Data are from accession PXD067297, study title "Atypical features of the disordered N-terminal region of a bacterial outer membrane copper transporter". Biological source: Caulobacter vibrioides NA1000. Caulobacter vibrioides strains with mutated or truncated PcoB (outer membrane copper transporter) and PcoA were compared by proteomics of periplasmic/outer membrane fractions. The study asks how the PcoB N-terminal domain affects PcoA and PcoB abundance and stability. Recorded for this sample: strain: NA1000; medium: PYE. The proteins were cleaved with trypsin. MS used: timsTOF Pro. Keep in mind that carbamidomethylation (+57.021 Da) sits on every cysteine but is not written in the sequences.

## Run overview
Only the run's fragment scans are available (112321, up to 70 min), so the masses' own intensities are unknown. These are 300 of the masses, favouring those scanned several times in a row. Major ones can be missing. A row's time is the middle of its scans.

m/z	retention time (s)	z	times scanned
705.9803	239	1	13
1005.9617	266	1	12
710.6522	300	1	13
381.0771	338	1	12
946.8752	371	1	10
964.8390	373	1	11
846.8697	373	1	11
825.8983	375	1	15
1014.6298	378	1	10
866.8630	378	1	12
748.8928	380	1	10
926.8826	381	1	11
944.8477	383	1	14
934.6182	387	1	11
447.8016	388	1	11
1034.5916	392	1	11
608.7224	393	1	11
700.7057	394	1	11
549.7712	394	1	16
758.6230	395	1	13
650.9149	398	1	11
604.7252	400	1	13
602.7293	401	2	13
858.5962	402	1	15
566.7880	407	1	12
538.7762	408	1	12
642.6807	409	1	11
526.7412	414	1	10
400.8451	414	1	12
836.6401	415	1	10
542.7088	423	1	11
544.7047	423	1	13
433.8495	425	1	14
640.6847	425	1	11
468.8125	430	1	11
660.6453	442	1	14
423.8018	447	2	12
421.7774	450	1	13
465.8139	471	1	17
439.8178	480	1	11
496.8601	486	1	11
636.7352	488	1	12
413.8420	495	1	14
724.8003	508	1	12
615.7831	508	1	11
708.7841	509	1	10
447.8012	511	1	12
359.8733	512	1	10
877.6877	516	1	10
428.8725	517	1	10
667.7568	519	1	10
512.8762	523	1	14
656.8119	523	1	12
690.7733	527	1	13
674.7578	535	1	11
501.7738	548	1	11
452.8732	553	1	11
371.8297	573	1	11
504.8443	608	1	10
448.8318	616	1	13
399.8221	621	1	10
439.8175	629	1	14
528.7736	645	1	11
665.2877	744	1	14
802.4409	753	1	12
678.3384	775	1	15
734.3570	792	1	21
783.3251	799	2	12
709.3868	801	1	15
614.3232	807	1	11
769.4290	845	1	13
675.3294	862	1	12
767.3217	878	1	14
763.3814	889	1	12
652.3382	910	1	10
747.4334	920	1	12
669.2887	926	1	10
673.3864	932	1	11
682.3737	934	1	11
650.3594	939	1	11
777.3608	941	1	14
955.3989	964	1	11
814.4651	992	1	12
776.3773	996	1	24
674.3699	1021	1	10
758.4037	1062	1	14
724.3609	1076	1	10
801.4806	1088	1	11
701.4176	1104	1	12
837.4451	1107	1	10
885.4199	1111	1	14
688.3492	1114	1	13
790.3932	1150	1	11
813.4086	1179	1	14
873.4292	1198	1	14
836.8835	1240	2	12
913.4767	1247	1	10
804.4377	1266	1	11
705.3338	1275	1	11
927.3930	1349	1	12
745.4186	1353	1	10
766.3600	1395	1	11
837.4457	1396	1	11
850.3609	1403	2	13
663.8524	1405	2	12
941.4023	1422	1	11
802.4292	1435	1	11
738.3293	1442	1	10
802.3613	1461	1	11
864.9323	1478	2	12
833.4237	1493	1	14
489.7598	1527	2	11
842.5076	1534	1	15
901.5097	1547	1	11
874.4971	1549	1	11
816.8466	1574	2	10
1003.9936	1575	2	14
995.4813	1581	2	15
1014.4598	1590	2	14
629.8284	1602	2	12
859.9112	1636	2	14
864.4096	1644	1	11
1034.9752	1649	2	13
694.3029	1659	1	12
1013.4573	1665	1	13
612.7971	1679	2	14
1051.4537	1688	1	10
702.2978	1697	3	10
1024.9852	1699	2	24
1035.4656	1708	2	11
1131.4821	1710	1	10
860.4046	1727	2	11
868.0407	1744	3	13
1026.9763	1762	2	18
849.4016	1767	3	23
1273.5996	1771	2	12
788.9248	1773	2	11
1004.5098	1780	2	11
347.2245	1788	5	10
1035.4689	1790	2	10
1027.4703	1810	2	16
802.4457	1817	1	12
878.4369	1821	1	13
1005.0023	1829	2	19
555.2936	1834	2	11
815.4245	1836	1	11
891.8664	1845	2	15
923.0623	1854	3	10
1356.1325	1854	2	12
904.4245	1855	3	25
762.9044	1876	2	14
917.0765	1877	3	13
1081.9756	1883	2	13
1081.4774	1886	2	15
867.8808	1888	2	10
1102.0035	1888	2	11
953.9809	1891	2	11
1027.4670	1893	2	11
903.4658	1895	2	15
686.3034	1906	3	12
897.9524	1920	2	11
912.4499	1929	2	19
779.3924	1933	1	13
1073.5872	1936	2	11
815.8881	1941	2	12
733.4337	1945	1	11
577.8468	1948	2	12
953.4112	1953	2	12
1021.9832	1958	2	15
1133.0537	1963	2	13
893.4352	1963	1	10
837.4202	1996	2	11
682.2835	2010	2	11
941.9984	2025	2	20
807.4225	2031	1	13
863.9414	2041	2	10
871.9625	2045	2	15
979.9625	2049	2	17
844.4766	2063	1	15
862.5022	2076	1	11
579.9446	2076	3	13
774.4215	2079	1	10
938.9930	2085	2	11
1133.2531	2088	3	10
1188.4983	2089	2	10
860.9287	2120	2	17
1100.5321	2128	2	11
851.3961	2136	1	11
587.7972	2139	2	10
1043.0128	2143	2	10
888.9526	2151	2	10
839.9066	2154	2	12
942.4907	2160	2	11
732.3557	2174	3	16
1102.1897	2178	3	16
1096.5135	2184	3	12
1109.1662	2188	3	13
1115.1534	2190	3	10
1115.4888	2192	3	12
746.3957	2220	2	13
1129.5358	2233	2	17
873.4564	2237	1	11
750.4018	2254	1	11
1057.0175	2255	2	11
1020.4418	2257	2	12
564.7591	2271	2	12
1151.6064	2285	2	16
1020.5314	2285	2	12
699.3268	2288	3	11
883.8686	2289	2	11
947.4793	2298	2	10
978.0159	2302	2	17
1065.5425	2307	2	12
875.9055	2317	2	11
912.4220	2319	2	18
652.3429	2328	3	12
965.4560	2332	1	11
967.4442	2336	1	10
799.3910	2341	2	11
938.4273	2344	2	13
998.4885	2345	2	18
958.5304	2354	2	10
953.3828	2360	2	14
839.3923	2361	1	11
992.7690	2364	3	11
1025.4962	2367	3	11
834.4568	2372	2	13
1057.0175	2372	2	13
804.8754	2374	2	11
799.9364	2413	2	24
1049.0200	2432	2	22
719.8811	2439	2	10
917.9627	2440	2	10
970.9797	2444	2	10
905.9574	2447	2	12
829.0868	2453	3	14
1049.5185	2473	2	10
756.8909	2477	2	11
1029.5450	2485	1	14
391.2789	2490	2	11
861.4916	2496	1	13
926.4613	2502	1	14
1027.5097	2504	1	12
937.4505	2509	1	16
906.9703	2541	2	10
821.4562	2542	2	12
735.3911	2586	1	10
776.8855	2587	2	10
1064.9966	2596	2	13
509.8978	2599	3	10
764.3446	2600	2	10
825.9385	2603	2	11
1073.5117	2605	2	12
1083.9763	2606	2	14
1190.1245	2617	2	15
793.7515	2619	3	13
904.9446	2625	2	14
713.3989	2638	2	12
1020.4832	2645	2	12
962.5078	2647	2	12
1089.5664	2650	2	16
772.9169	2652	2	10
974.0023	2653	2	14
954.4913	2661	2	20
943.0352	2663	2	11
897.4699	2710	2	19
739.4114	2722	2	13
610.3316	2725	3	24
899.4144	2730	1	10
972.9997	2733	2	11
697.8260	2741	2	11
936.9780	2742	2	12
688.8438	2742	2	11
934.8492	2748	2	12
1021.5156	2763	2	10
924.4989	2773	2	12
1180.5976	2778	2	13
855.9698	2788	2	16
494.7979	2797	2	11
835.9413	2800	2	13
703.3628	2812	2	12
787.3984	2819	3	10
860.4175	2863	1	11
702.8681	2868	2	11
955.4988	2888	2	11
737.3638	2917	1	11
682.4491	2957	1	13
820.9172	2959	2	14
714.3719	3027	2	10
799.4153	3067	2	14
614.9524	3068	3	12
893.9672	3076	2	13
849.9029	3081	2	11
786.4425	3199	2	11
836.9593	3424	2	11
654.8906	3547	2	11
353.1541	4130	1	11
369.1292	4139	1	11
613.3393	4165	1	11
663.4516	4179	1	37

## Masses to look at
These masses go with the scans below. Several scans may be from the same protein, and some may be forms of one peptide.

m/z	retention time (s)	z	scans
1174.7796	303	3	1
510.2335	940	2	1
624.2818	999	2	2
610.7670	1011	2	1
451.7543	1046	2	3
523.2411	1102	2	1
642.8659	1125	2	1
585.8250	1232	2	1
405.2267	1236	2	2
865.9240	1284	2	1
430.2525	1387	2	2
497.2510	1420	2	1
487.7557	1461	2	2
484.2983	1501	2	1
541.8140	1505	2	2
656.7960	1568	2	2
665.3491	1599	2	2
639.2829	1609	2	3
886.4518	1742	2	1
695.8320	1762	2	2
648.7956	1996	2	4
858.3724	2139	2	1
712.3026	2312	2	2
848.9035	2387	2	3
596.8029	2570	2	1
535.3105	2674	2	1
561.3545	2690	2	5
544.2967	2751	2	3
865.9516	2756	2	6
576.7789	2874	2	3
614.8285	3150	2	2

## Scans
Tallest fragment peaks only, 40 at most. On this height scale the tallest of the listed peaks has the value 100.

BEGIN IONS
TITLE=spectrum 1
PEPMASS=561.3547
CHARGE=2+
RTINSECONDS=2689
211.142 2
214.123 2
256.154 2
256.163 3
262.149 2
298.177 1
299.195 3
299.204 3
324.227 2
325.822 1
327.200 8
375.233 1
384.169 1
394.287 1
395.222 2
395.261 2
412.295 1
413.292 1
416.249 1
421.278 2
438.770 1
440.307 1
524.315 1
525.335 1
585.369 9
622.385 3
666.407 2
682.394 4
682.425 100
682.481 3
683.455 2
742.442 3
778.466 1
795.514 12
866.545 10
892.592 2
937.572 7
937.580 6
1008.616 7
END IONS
Assignment: IAAALPPLLSR, probability 99%
From: Cytidine deaminase (CCNA_03107, A0A0H3CBF2)
Peak identities: 682.425: y6 | 795.514: y7 | 866.545: y8 | 585.369: y5 | 327.200: b4 | 1008.616: y10 | 937.580: y9 | 256.163: b3 | 299.204: a4 | 324.227: PLL internal | 421.278: LPPL internal | 211.142: LP internal | 262.149: y2 | 375.233: y3

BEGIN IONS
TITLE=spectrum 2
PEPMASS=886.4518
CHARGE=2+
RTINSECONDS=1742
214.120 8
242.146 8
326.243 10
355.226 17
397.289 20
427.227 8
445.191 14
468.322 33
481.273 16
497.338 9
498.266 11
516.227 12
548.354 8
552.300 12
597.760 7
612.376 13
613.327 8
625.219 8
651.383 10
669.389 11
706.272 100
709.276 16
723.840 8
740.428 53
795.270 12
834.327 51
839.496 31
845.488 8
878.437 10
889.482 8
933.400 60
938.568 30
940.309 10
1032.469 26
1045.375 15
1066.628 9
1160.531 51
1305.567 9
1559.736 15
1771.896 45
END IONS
Assignment: VLIAAGSGAVVQPCGGCR, probability 99%
From: Cytidine deaminase (CCNA_03107, A0A0H3CBF2)
Peak identities: 706.272: y6 | 933.400: y8 | 740.428: b9 | 834.327: y7 | 1160.531: y11 | 1771.896: precursor | 468.322: b5 | 839.496: b10 | 938.568: b11 | 1032.469: y9 | 1559.736: y16 | 612.376: b7 | 669.389: b8 | 326.243: b3 | 651.383: b8-H2O | 1066.628: b12 | 723.840: y15++

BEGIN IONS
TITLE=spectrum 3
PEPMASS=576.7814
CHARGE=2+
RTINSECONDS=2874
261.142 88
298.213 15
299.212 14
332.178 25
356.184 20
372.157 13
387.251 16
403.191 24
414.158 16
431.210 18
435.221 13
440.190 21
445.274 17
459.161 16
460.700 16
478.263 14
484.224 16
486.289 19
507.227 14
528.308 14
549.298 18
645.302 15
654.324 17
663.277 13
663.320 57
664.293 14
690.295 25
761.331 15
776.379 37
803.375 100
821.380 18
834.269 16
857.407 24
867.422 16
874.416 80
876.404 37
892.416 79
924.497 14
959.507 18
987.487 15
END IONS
Assignment: AGTPMSYLALE, probability 60%
From: Autotransporter protein (CCNA_00290, A0A0H3C5K7), if the peptide is right
Peak identities: 803.375: b8-H2O | 261.142: y2 | 874.416: b9-H2O | 892.416: b9 | 332.178: y3 | 690.295: b7-H2O | 440.190: b5-H2O | 821.380: b8 | 298.213: LAL internal | 987.487: b10-H2O | 435.221: SYLA internal

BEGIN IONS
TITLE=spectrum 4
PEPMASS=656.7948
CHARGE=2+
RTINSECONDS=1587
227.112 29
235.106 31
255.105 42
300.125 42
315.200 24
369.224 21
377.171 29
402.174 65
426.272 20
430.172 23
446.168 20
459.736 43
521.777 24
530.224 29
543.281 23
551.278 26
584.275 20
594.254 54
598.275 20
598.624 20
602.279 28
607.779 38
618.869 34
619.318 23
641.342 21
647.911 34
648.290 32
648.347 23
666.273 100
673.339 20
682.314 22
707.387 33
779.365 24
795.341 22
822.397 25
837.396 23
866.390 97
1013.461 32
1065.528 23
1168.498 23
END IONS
Assignment: GGNAFSLAAM[Oxidation]DDK, probability 90%
From: Autotransporter protein (CCNA_00290, A0A0H3C5K7)
Peak identities: 666.273: y6 | 866.390: y8 | 300.125: b4 | 648.290: precursor-NH3++ | 1013.461: y9 | 377.171: y3 | 602.279: y6-CH4SO | 779.365: y7 | 430.172: b5-NH3

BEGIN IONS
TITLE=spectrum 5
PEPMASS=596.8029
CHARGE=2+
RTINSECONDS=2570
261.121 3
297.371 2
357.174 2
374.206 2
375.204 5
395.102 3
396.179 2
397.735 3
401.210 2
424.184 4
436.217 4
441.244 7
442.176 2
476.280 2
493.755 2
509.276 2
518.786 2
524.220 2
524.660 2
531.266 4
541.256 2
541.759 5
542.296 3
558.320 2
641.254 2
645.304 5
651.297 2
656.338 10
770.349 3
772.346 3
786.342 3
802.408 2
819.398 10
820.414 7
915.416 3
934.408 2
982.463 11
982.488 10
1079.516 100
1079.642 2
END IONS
Assignment: LPYYNTFFK, probability 99%
From: Acetyl ornithine aminotransferase (CCNA_03233, A0A0H3CBV1)
Peak identities: 1079.516: y8 | 982.463: y7 | 656.338: y5 | 819.398: y6 | 441.244: y3 | 424.184: PYY internal | 786.342: PYYNTF internal | 261.121: PY internal | 542.296: y4 | 374.206: b3

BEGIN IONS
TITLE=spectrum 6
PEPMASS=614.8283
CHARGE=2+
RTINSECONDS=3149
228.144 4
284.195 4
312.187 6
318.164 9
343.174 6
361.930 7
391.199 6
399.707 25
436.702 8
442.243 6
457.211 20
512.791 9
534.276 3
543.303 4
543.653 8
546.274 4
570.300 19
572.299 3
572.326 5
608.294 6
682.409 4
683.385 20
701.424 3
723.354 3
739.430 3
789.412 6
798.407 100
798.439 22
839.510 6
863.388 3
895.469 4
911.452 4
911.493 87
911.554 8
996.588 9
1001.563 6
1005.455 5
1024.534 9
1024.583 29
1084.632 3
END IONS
Assignment: RADNILDILGE, probability 99%
From: Flagellar assembly protein FliX (fliX, O32348)
Peak identities: 798.407: b7 | 911.493: b8 | 1024.583: b9 | 399.707: b7++ | 683.385: b6 | 457.211: b4 | 570.300: b5 | 318.164: y3 | 512.791: b9++ | 391.199: b7-NH3++ | 343.174: b3 | 228.144: b2 | 546.274: y5 | 284.195: ILG internal

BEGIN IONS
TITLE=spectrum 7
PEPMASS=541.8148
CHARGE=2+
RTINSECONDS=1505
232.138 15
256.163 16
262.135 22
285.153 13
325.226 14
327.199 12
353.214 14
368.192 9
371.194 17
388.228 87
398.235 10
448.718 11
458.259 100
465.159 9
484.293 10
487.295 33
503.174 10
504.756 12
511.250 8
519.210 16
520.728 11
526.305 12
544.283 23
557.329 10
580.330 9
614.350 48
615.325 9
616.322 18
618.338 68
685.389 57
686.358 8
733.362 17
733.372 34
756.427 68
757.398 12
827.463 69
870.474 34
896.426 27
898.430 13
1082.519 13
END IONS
Assignment: AAIAAAGVPVKD, probability 99%
From: Bifunctional purine biosynthesis protein PurH (purH, Q9ABY4)
Peak identities: 458.259: y4 | 827.463: y9 | 756.427: y8 | 685.389: y7 | 614.350: y6 | 262.135: y2 | 256.163: b3 | 327.199: b4 | 526.305: b7 | 398.235: b5 | 557.329: y5

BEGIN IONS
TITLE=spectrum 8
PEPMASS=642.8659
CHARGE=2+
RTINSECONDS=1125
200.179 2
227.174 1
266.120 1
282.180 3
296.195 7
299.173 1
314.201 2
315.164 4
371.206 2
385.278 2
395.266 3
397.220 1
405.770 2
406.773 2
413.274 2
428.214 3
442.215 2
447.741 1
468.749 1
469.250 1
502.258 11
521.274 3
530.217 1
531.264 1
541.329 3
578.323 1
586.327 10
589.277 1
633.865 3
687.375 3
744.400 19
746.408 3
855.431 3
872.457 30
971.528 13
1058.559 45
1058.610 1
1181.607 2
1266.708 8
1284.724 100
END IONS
Assignment: IISVQGGKPTER, probability 99%
From: Cytidine deaminase (CCNA_03107, A0A0H3CBF2)
Peak identities: 1284.724: precursor | 1058.559: y10 | 872.457: y8 | 744.400: y7 | 971.528: y9 | 502.258: y4 | 586.327: y11++ | 296.195: b3-H2O | 315.164: SVQ internal | 687.375: y6 | 855.431: y8-NH3 | 521.274: y10-NH3++ | 633.865: precursor-H2O++ | 395.266: b4-H2O | 428.214: y8-NH3++ | 541.329: b5 | 385.278: a4 | 371.206: QGGK internal | 413.274: b4 | 227.174: b2

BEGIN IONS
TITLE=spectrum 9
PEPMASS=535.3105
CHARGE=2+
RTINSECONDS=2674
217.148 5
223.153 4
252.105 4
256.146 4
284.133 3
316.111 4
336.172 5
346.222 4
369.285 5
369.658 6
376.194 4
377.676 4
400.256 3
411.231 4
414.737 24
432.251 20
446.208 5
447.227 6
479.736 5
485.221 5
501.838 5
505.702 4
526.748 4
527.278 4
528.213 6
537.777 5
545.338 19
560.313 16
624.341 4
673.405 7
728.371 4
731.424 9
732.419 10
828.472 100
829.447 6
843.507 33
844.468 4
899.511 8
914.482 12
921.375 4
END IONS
Assignment: GLAPWLSVAR, probability 99%
From: ferredoxin--NADP(+) reductase (CCNA_03314, A0A0H3CCT2)
Peak identities: 828.472: y7 | 414.737: y7++ | 432.251: y4 | 545.338: y5 | 731.424: y6 | 899.511: y8

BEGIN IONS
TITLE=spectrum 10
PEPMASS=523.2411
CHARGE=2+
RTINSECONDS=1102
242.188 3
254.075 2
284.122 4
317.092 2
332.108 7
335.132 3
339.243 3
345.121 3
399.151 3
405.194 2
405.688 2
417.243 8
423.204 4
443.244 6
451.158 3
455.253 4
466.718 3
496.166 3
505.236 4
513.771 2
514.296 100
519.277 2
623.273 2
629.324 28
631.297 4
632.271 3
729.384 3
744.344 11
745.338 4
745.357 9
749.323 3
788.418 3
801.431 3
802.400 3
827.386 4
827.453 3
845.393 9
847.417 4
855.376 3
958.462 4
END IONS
Assignment: EATDDPRLE, probability 99%
From: Flagellar assembly protein FliX (fliX, O32348)
Peak identities: 514.296: y4 | 629.324: y5 | 744.344: y6 | 845.393: y7 | 417.243: y3 | 332.108: TDD internal | 827.386: y7-H2O | 284.122: b3-H2O | 423.204: y7++ | 399.151: b4-H2O

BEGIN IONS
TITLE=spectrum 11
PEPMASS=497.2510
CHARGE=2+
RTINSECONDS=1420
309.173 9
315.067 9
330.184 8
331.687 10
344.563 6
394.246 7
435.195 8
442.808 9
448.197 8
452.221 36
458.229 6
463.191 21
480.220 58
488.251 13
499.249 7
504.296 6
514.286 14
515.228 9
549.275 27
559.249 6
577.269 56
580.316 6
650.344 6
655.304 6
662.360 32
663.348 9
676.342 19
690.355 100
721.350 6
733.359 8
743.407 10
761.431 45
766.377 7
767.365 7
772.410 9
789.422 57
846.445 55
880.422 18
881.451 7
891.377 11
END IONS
Assignment: LNDHPLVGE, probability 99%
From: Acetyl ornithine aminotransferase (CCNA_03233, A0A0H3CBV1)
Peak identities: 690.355: b6 | 480.220: b4 | 789.422: b7 | 577.269: b5 | 846.445: b8 | 761.431: a7 | 452.221: a4 | 662.360: a6 | 549.275: a5 | 463.191: b4-NH3 | 880.422: y8 | 514.286: y5 | 488.251: precursor-H2O++ | 766.377: y7

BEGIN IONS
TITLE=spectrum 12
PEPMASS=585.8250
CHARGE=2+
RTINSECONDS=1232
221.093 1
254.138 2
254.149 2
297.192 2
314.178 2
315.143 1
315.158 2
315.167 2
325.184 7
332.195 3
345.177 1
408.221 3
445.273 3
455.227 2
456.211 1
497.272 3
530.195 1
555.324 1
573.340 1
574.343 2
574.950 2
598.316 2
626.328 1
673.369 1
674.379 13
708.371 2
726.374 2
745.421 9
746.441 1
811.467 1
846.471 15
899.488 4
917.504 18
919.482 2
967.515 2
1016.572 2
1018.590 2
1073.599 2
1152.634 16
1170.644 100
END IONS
Assignment: PGVATATQLQGK, probability 99%
From: Bifunctional purine biosynthesis protein PurH (purH, Q9ABY4)
Peak identities: 1170.644: precursor | 917.504: y9 | 846.471: y8 | 674.379: y6 | 745.421: y7 | 325.184: b4 | 899.488: y9-H2O | 445.273: y4 | 332.195: y3 | 408.221: b5-H2O | 497.272: b6 | 315.167: y3-NH3 | 967.515: b10 | 1073.599: y11 | 254.149: b3 | 1016.572: y10 | 297.192: a4 | 598.316: b7 | 726.374: b8 | 708.371: b8-H2O | 573.340: y5 | 345.177: ATAT internal

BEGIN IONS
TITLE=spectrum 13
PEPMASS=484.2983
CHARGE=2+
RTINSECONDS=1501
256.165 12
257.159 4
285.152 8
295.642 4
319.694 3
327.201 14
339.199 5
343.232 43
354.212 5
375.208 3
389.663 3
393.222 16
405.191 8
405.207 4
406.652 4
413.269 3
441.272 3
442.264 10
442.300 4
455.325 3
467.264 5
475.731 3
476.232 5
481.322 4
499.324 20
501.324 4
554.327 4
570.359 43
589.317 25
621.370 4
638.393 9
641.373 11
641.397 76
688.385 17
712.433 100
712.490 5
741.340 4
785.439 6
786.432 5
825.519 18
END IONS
Relative to scan 7, this peptide measures about 115.03 Da lighter. The peaks in common include scan 7's b3 and b4. Shifted by that mass: that scan's y4 to 343.232 (y3 here), y5 to 442.300 (y4 here), y6 to 499.324 (y5 here), y7 to 570.359 (y6 here), y8 to 641.397 (y7 here).
Assignment: AAIAAAGVPVK, probability 99%
From: Bifunctional purine biosynthesis protein PurH (purH, Q9ABY4)
Peak identities: 712.433: y8 | 641.397: y7 | 570.359: y6 | 343.232: y3 | 499.324: y5 | 825.519: y9 | 327.201: b4 | 256.165: b3 | 442.300: y4

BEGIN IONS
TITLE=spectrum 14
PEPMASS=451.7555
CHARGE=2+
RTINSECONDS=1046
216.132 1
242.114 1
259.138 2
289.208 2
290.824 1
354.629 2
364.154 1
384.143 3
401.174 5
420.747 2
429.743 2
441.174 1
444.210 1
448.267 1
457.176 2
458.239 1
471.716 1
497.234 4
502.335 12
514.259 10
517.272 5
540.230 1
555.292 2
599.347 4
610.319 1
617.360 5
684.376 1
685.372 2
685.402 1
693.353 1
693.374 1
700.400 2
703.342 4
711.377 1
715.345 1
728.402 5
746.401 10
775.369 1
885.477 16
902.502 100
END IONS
Assignment: REDLITR, probability 99%
From: Acetyl ornithine aminotransferase (CCNA_03233, A0A0H3CBV1)
Peak identities: 902.502: precursor | 502.335: y4 | 746.401: y6 | 514.259: b4 | 617.360: y5 | 401.174: b3 | 728.402: b6 | 599.347: y5-H2O | 497.234: b4-NH3 | 700.400: a6 | 259.138: y2-NH3 | 610.319: b5-NH3 | 711.377: b6-NH3

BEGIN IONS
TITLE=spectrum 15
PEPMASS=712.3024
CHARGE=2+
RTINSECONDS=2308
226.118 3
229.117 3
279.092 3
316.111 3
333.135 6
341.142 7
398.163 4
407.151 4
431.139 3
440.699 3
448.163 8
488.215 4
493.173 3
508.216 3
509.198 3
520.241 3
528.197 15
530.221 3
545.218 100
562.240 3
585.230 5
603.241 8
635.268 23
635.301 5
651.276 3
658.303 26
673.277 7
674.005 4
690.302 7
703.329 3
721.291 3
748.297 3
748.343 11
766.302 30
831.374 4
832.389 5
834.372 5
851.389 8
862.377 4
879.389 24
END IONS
Assignment: DLYDQMLPDQGE, probability 99%
From: Autotransporter protein (CCNA_00290, A0A0H3C5K7)
Peak identities: 545.218: y5 | 766.302: b6 | 658.303: y6 | 879.389: b7 | 635.268: b5 | 528.197: y5-NH3 | 851.389: a7 | 448.163: y4 | 341.142: PDQ internal | 333.135: y3 | 407.151: YDQ internal | 862.377: b7-NH3 | 398.163: PDQG internal | 488.215: DQML internal | 748.297: b6-H2O | 520.241: LYDQ internal | 229.117: b2 | 316.111: y3-NH3 | 431.139: y4-NH3

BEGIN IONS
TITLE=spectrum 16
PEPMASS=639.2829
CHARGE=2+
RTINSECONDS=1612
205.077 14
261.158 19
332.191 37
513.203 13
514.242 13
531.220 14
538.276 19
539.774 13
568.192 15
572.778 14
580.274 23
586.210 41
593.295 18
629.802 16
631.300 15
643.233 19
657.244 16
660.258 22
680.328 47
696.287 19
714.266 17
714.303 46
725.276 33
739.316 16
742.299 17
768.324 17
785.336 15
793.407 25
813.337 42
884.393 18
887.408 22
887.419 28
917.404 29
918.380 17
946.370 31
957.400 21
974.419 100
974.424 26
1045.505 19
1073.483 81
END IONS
Assignment: FIAPDSNGDGVAD, probability 99%
From: Autotransporter protein (CCNA_00290, A0A0H3C5K7)
Peak identities: 974.419: b10 | 1073.483: b11 | 586.210: PDSNGD internal | 332.191: b3 | 946.370: y10 | 917.404: b9 | 957.400: b10-NH3 | 261.158: b2 | 631.300: b6 | 785.336: b8-NH3 | 205.077: y2

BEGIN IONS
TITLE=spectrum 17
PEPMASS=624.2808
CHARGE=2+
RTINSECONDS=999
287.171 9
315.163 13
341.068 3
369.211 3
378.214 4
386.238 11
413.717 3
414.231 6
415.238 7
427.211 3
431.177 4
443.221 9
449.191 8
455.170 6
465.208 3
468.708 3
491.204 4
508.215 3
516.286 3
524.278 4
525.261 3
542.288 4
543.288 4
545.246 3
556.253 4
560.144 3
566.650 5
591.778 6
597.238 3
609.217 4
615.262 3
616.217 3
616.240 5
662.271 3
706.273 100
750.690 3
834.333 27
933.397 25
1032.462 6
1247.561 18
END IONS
Compared with scan 2, the neutral mass is about 524.34 Da lighter. Shared peaks include that scan's y6, y7, y8 and y9. Moved by the same mass: that scan's b10 to 315.163 (b4 here), b11 to 414.231 (b5 here), b12 to 542.288 (b6 here).
Assignment: SGAVVQPCGGCR, probability 99%
From: Cytidine deaminase (CCNA_03107, A0A0H3CBF2)
Peak identities: 706.273: y6 | 834.333: y7 | 933.397: y8 | 315.163: b4 | 386.238: a5 | 287.171: a4 | 449.191: y4 | 414.231: b5 | 1032.462: y9 | 524.278: b6-H2O | 609.217: y5 | 431.177: y4-H2O | 542.288: b6 | 508.215: y9-NH3++ | 525.261: b6-NH3

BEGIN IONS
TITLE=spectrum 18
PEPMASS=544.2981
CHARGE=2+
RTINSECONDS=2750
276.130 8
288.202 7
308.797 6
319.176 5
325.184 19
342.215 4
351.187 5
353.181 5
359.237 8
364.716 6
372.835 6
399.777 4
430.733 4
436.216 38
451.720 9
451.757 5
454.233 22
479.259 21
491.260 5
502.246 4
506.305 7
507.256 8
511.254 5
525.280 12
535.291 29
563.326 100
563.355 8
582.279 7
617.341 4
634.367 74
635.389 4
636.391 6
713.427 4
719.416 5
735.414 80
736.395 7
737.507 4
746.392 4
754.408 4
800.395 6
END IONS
Assignment: [Gln->pyro-Glu]-QGALTAGFALR, probability 99%
From: Autotransporter protein (CCNA_00290, A0A0H3C5K7)
Peak identities: 563.326: y5 | 735.414: y7 | 634.367: y6 | 436.216: b5-H2O | 535.291: precursor-H2O++ | 454.233: b5 | 325.184: a4 | 359.237: y3 | 507.256: b6-H2O | 288.202: y2 | 506.305: y4 | 582.279: b7 | 800.395: b9 | 353.181: b4 | 451.757: y9-NH3++ | 617.341: y6-NH3 | 342.215: y3-NH3

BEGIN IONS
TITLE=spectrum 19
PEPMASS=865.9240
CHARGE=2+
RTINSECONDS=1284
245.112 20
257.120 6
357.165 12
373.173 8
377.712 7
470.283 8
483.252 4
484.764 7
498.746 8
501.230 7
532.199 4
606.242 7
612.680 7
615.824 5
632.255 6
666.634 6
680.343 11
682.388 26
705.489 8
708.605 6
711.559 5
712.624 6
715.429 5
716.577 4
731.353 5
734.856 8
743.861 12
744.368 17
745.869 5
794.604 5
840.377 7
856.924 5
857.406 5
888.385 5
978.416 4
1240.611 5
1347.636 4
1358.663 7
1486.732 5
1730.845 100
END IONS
Assignment: no reliable match

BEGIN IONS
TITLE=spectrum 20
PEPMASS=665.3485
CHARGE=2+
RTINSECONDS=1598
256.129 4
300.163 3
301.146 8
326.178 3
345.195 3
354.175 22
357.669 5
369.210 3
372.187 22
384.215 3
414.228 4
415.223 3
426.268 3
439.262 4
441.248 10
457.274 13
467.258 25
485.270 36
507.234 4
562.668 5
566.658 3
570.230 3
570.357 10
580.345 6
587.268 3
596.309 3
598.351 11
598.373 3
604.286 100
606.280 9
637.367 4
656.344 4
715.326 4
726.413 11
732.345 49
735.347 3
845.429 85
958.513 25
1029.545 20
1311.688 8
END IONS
Assignment: AGATAIIQPGGSMR, probability 90%
From: Bifunctional purine biosynthesis protein PurH (purH, Q9ABY4)
Peak identities: 604.286: y6 | 845.429: y8 | 732.345: y7 | 485.270: b6 | 467.258: b6-H2O | 958.513: y9 | 372.187: b5 | 354.175: b5-H2O | 1029.545: y10 | 457.274: a6 | 598.351: b7 | 726.413: b8 | 570.357: a7 | 301.146: b4 | 580.345: b7-H2O | 357.669: y7-H2O++ | 507.234: y5 | 656.344: precursor-H2O++ | 426.268: AIIQ internal

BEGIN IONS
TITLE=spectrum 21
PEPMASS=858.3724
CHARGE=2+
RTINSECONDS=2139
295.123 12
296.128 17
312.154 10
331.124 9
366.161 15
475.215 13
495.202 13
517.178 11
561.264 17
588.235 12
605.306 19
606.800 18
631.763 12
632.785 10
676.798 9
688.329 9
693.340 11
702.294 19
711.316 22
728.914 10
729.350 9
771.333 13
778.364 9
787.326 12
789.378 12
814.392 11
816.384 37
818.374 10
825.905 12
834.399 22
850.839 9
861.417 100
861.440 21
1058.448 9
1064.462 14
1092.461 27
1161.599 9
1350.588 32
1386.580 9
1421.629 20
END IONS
Assignment: ELSYNNINDTDAAFE, probability 80%
From: Bifunctional purine biosynthesis protein PurH (purH, Q9ABY4), if the peptide is right
Peak identities: 816.384: b7-H2O | 1350.588: b12 | 1092.461: y10-NH3 | 834.399: b7 | 1421.629: b13 | 366.161: y3 | 475.215: b4-H2O | 312.154: b3-H2O | 1386.580: y12 | 331.124: NDT internal

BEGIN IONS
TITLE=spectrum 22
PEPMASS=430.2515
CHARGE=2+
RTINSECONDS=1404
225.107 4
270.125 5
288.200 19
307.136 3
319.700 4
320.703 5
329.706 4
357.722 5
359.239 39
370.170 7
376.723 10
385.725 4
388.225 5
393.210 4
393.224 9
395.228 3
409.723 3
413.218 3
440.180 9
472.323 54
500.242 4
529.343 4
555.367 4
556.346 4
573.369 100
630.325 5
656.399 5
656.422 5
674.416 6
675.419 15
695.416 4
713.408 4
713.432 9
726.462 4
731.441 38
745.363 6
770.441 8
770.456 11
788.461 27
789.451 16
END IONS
Assignment: AGGTTLALR, probability 99%
From: Bifunctional purine biosynthesis protein PurH (purH, Q9ABY4)
Peak identities: 573.369: y5 | 472.323: y4 | 359.239: y3 | 731.441: y7 | 788.461: y8 | 288.200: y2 | 770.456: y8-H2O | 713.432: y7-H2O | 370.170: b5-H2O | 674.416: y6 | 656.399: y6-H2O | 556.346: y5-NH3 | 385.725: y8-H2O++

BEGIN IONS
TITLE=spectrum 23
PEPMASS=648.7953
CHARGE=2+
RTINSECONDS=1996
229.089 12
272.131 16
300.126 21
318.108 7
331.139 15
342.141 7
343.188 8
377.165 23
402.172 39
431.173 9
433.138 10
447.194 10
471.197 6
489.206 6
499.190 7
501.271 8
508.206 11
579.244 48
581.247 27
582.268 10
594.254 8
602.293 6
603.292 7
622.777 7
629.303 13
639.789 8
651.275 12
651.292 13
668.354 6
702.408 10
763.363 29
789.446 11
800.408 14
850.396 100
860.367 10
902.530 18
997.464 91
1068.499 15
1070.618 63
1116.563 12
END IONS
Relative to scan 4, this peptide measures about 16.00 Da lighter. Recurring here: scan 4's b4 and y3. Moved by the same mass: that scan's y7 to 763.363, y8 to 850.396, y9 to 997.464.
Assignment: GGNAFSLAAMDDK, probability 99%
From: Autotransporter protein (CCNA_00290, A0A0H3C5K7)
Peak identities: 850.396: y8 | 997.464: y9 | 579.244: y5 | 763.363: y7 | 377.165: y3 | 300.126: b4 | 1068.499: y10 | 629.303: b7-H2O | 229.089: b3 | 508.206: y4 | 433.138: AMDD internal | 447.194: b5 | 639.789: precursor-H2O++

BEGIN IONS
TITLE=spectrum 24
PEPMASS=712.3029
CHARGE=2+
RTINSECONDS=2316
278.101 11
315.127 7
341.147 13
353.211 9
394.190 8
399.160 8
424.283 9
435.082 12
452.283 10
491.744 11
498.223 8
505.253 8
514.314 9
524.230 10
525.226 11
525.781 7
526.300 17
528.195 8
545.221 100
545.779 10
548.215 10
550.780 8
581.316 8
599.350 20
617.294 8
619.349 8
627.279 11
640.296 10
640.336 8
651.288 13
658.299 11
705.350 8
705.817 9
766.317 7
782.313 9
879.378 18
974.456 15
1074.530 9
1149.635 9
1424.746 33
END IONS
Same precursor as scan 15 and at about the same time. The peaks in common include scan 15's b6, b7, y5 and y6.
Assignment: DLYDQMLPDQGE, probability 55%
From: Autotransporter protein (CCNA_00290, A0A0H3C5K7), if the peptide is right
Peak identities: 545.221: y5 | 879.378: b7 | 341.147: PDQ internal | 658.299: y6 | 640.296: y6-H2O | 528.195: y5-NH3 | 766.317: b6 | 315.127: y3-H2O

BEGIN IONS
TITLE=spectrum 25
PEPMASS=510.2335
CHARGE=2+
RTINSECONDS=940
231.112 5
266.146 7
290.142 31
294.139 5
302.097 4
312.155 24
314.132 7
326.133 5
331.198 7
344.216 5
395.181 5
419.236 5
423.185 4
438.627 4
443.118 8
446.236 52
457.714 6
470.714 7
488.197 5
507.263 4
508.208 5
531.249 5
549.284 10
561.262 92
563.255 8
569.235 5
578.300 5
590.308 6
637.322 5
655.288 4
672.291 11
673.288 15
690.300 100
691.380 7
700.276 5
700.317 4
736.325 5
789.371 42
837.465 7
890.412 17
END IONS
Assignment: ETVEDGVDR, probability 99%
From: NAD/NADH-dependent eicosanoid dehydrogenase (CCNA_02095, A0A0H3C864)
Peak identities: 690.300: y6 | 561.262: y5 | 446.236: y4 | 789.371: y7 | 290.142: y2 | 312.155: b3-H2O | 890.412: y8 | 673.288: y6-NH3 | 672.291: y6-H2O | 395.181: y7++ | 302.097: EDG internal

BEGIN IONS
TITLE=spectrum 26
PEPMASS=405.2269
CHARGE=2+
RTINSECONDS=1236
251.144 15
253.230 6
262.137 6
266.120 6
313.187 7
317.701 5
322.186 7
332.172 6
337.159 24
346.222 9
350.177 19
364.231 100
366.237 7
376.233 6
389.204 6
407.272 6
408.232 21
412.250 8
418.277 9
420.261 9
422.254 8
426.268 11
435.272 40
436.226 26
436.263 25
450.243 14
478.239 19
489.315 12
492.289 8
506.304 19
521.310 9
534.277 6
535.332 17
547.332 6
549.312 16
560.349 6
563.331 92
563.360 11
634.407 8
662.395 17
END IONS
Assignment: ILHAAGVE, probability 95%
From: Bifunctional purine biosynthesis protein PurH (purH, Q9ABY4)
Peak identities: 364.231: b3 | 563.331: b6 | 435.272: b4 | 337.159: HAAG internal | 506.304: b5 | 535.332: a6 | 662.395: b7 | 346.222: b3-H2O | 322.186: LHA internal | 407.272: a4

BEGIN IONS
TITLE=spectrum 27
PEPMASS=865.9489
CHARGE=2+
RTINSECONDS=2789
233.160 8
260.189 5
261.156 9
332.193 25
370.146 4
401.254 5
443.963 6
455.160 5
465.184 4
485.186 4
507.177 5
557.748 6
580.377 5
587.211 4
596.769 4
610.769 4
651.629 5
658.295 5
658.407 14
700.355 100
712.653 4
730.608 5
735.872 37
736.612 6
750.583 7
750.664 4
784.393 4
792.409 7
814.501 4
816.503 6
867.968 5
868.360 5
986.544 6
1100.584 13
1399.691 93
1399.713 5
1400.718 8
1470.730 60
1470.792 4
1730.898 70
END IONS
Compared with scan 16, the neutral mass is about 453.33 Da heavier. The peaks in common include that scan's b2 and b3. Shifted by that mass: scan 16's y2 to 658.407 (y6 here), y10 to 1399.713 (y14 here).
Assignment: FIAPDSNGDGVADLVLK, probability 90%
From: Autotransporter protein (CCNA_00290, A0A0H3C5K7)
Peak identities: 700.355: y14++ | 1470.730: y15 | 735.872: y15++ | 332.193: b3 | 658.407: y6 | 1100.584: y11 | 261.156: b2 | 233.160: a2 | 792.409: y16++ | 986.544: y10 | 1399.713: y14 | 814.501: y8

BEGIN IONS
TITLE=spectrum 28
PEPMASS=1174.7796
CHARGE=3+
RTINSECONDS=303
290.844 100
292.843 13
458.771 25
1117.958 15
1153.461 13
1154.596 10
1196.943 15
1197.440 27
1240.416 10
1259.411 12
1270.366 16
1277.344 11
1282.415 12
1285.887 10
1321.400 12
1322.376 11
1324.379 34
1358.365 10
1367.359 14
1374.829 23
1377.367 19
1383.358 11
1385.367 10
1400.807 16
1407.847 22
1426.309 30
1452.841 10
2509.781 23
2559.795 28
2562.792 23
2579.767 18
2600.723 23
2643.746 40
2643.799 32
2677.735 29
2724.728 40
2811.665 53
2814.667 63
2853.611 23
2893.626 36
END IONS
Assignment: unassigned

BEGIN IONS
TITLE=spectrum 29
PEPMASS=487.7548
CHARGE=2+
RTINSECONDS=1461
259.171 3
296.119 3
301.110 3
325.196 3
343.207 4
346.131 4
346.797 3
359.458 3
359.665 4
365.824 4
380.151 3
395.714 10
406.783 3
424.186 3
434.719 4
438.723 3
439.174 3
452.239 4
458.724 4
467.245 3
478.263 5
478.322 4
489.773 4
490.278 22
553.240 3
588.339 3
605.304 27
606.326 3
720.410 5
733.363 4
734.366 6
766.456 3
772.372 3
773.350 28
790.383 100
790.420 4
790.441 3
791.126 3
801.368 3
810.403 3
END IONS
Assignment: ALGQDFPAR, probability 99%
From: Bifunctional purine biosynthesis protein PurH (purH, Q9ABY4)
Peak identities: 790.383: y7 | 605.304: y5 | 490.278: y4 | 343.207: y3 | 733.363: y6 | 452.239: y8++ | 772.372: y7-H2O | 325.196: y3-H2O

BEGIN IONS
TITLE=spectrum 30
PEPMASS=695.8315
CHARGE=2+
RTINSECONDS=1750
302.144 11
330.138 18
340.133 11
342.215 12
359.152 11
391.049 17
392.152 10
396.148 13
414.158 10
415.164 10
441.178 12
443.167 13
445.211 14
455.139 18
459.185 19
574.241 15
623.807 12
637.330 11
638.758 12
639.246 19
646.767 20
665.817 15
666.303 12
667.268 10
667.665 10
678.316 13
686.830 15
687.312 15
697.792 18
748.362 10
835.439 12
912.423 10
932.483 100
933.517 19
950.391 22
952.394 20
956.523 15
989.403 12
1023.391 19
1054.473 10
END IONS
Assignment: GSNAEPGDFVIER, probability 70%
From: ferredoxin--NADP(+) reductase (CCNA_03314, A0A0H3CCT2), if the peptide is right
Peak identities: 932.483: y8 | 459.185: b5 | 330.138: b4 | 687.312: precursor-NH3++ | 686.830: precursor-H2O++ | 835.439: y7 | 623.807: y11++ | 441.178: b5-H2O | 302.144: a4

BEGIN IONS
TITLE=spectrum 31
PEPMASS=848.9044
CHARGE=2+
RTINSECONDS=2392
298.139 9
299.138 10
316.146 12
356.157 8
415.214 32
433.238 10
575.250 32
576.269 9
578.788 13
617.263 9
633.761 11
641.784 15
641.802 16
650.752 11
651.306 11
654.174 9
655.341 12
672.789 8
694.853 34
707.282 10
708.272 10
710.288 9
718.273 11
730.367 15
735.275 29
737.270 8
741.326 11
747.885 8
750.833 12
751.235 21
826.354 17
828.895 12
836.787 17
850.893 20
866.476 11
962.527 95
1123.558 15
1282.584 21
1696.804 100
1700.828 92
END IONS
Assignment: DSIVCCPPLIVSHAE, probability 99%
From: Acetyl ornithine aminotransferase (CCNA_03233, A0A0H3CBV1)
Peak identities: 1696.804: precursor | 962.527: y9 | 415.214: b4 | 575.250: b5 | 735.275: b6 | 1282.584: y11 | 641.802: y11++ | 316.146: b3 | 655.341: y6 | 707.282: a6 | 433.238: y8++ | 298.139: b3-H2O | 747.885: y13++ | 356.157: y3

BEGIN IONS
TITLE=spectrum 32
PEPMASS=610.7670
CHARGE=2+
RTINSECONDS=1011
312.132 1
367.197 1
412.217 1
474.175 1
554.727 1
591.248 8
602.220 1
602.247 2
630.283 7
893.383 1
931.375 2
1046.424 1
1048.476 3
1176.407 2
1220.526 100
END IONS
Assignment: GDRFDPENDR, probability 90%
From: ferredoxin--NADP(+) reductase (CCNA_03314, A0A0H3CCT2)
Peak identities: 1220.526: precursor | 591.248: b5 | 630.283: y5 | 1048.476: y8 | 602.247: precursor-NH3++ | 931.375: b8 | 312.132: b3-NH3 | 1046.424: b9

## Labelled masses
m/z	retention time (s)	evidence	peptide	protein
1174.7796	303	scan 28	not assigned	-
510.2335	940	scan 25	ETVEDGVDR	NAD/NADH-dependent eicosanoid dehydrogenase (A0A0H3C864)
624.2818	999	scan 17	SGAVVQPCGGCR	Cytidine deaminase (A0A0H3CBF2)
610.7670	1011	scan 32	GDRFDPENDR	ferredoxin--NADP(+) reductase (A0A0H3CCT2)
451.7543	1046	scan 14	REDLITR	Acetyl ornithine aminotransferase (A0A0H3CBV1)
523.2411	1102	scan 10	EATDDPRLE	fliX
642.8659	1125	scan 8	IISVQGGKPTER	Cytidine deaminase (A0A0H3CBF2)
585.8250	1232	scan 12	PGVATATQLQGK	purH
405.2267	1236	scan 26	ILHAAGVE	purH
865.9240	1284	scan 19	not assigned	-
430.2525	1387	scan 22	AGGTTLALR	purH
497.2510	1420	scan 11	LNDHPLVGE	Acetyl ornithine aminotransferase (A0A0H3CBV1)
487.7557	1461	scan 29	ALGQDFPAR	purH
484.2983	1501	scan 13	AAIAAAGVPVK	purH
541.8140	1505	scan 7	AAIAAAGVPVKD	purH
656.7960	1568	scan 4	GGNAFSLAAM[Oxidation]DDK	Autotransporter protein (A0A0H3C5K7)
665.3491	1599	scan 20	AGATAIIQPGGSMR	purH
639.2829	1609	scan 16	FIAPDSNGDGVAD	Autotransporter protein (A0A0H3C5K7)
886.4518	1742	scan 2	VLIAAGSGAVVQPCGGCR	Cytidine deaminase (A0A0H3CBF2)
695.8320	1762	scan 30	GSNAEPGDFVIER (uncertain)	ferredoxin--NADP(+) reductase (A0A0H3CCT2), if the peptide is right
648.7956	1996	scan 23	GGNAFSLAAMDDK	Autotransporter protein (A0A0H3C5K7)
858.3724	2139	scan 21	ELSYNNINDTDAAFE (uncertain)	purH, if the peptide is right
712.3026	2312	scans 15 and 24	DLYDQMLPDQGE	Autotransporter protein (A0A0H3C5K7)
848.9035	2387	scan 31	DSIVCCPPLIVSHAE	Acetyl ornithine aminotransferase (A0A0H3CBV1)
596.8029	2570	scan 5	LPYYNTFFK	Acetyl ornithine aminotransferase (A0A0H3CBV1)
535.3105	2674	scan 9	GLAPWLSVAR	ferredoxin--NADP(+) reductase (A0A0H3CCT2)
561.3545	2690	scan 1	IAAALPPLLSR	Cytidine deaminase (A0A0H3CBF2)
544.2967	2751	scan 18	[Gln->pyro-Glu]-QGALTAGFALR	Autotransporter protein (A0A0H3C5K7)
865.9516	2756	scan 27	FIAPDSNGDGVADLVLK	Autotransporter protein (A0A0H3C5K7)
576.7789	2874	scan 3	AGTPMSYLALE (uncertain)	Autotransporter protein (A0A0H3C5K7), if the peptide is right
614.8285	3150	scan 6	RADNILDILGE	fliX

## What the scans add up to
- Scans 1, 2, 8 and 17: 4 peptides of Cytidine deaminase (CCNA_03107, A0A0H3CBF2). These scans cover residues 14-24, 82-99 and 112-123 of its 140 residues.
- Scans 4, 15, 16, 18, 23 and 27: 5 peptides of Autotransporter protein (CCNA_00290, A0A0H3C5K7). These scans cover residues 764-775, 906-922 and 1029-1052 of its 1085 residues. Scans 3 and 24 may belong here too.
- Scans 5, 11, 14 and 31: 4 peptides of Acetyl ornithine aminotransferase (CCNA_03233, A0A0H3CBV1). These scans cover residues 86-94, 346-352, 368-376 and 425-439 of its 467 residues.
- Scans 6 and 10: 2 peptides of Flagellar assembly protein FliX (fliX, O32348). These scans cover residues 77-87 and 114-122 of its 144 residues.
- Scans 7, 12, 13, 20, 22, 26 and 29: 7 peptides of Bifunctional purine biosynthesis protein PurH (purH, Q9ABY4). These scans cover residues 35-42, 51-62, 172-180, 205-213, 244-255 and 491-504 of its 529 residues. Scan 21 may belong here too.
- Scans 9 and 32: 2 peptides of ferredoxin--NADP(+) reductase (CCNA_03314, A0A0H3CCT2). These scans cover residues 170-179 and 260-269 of its 310 residues. Scan 30 may belong here too.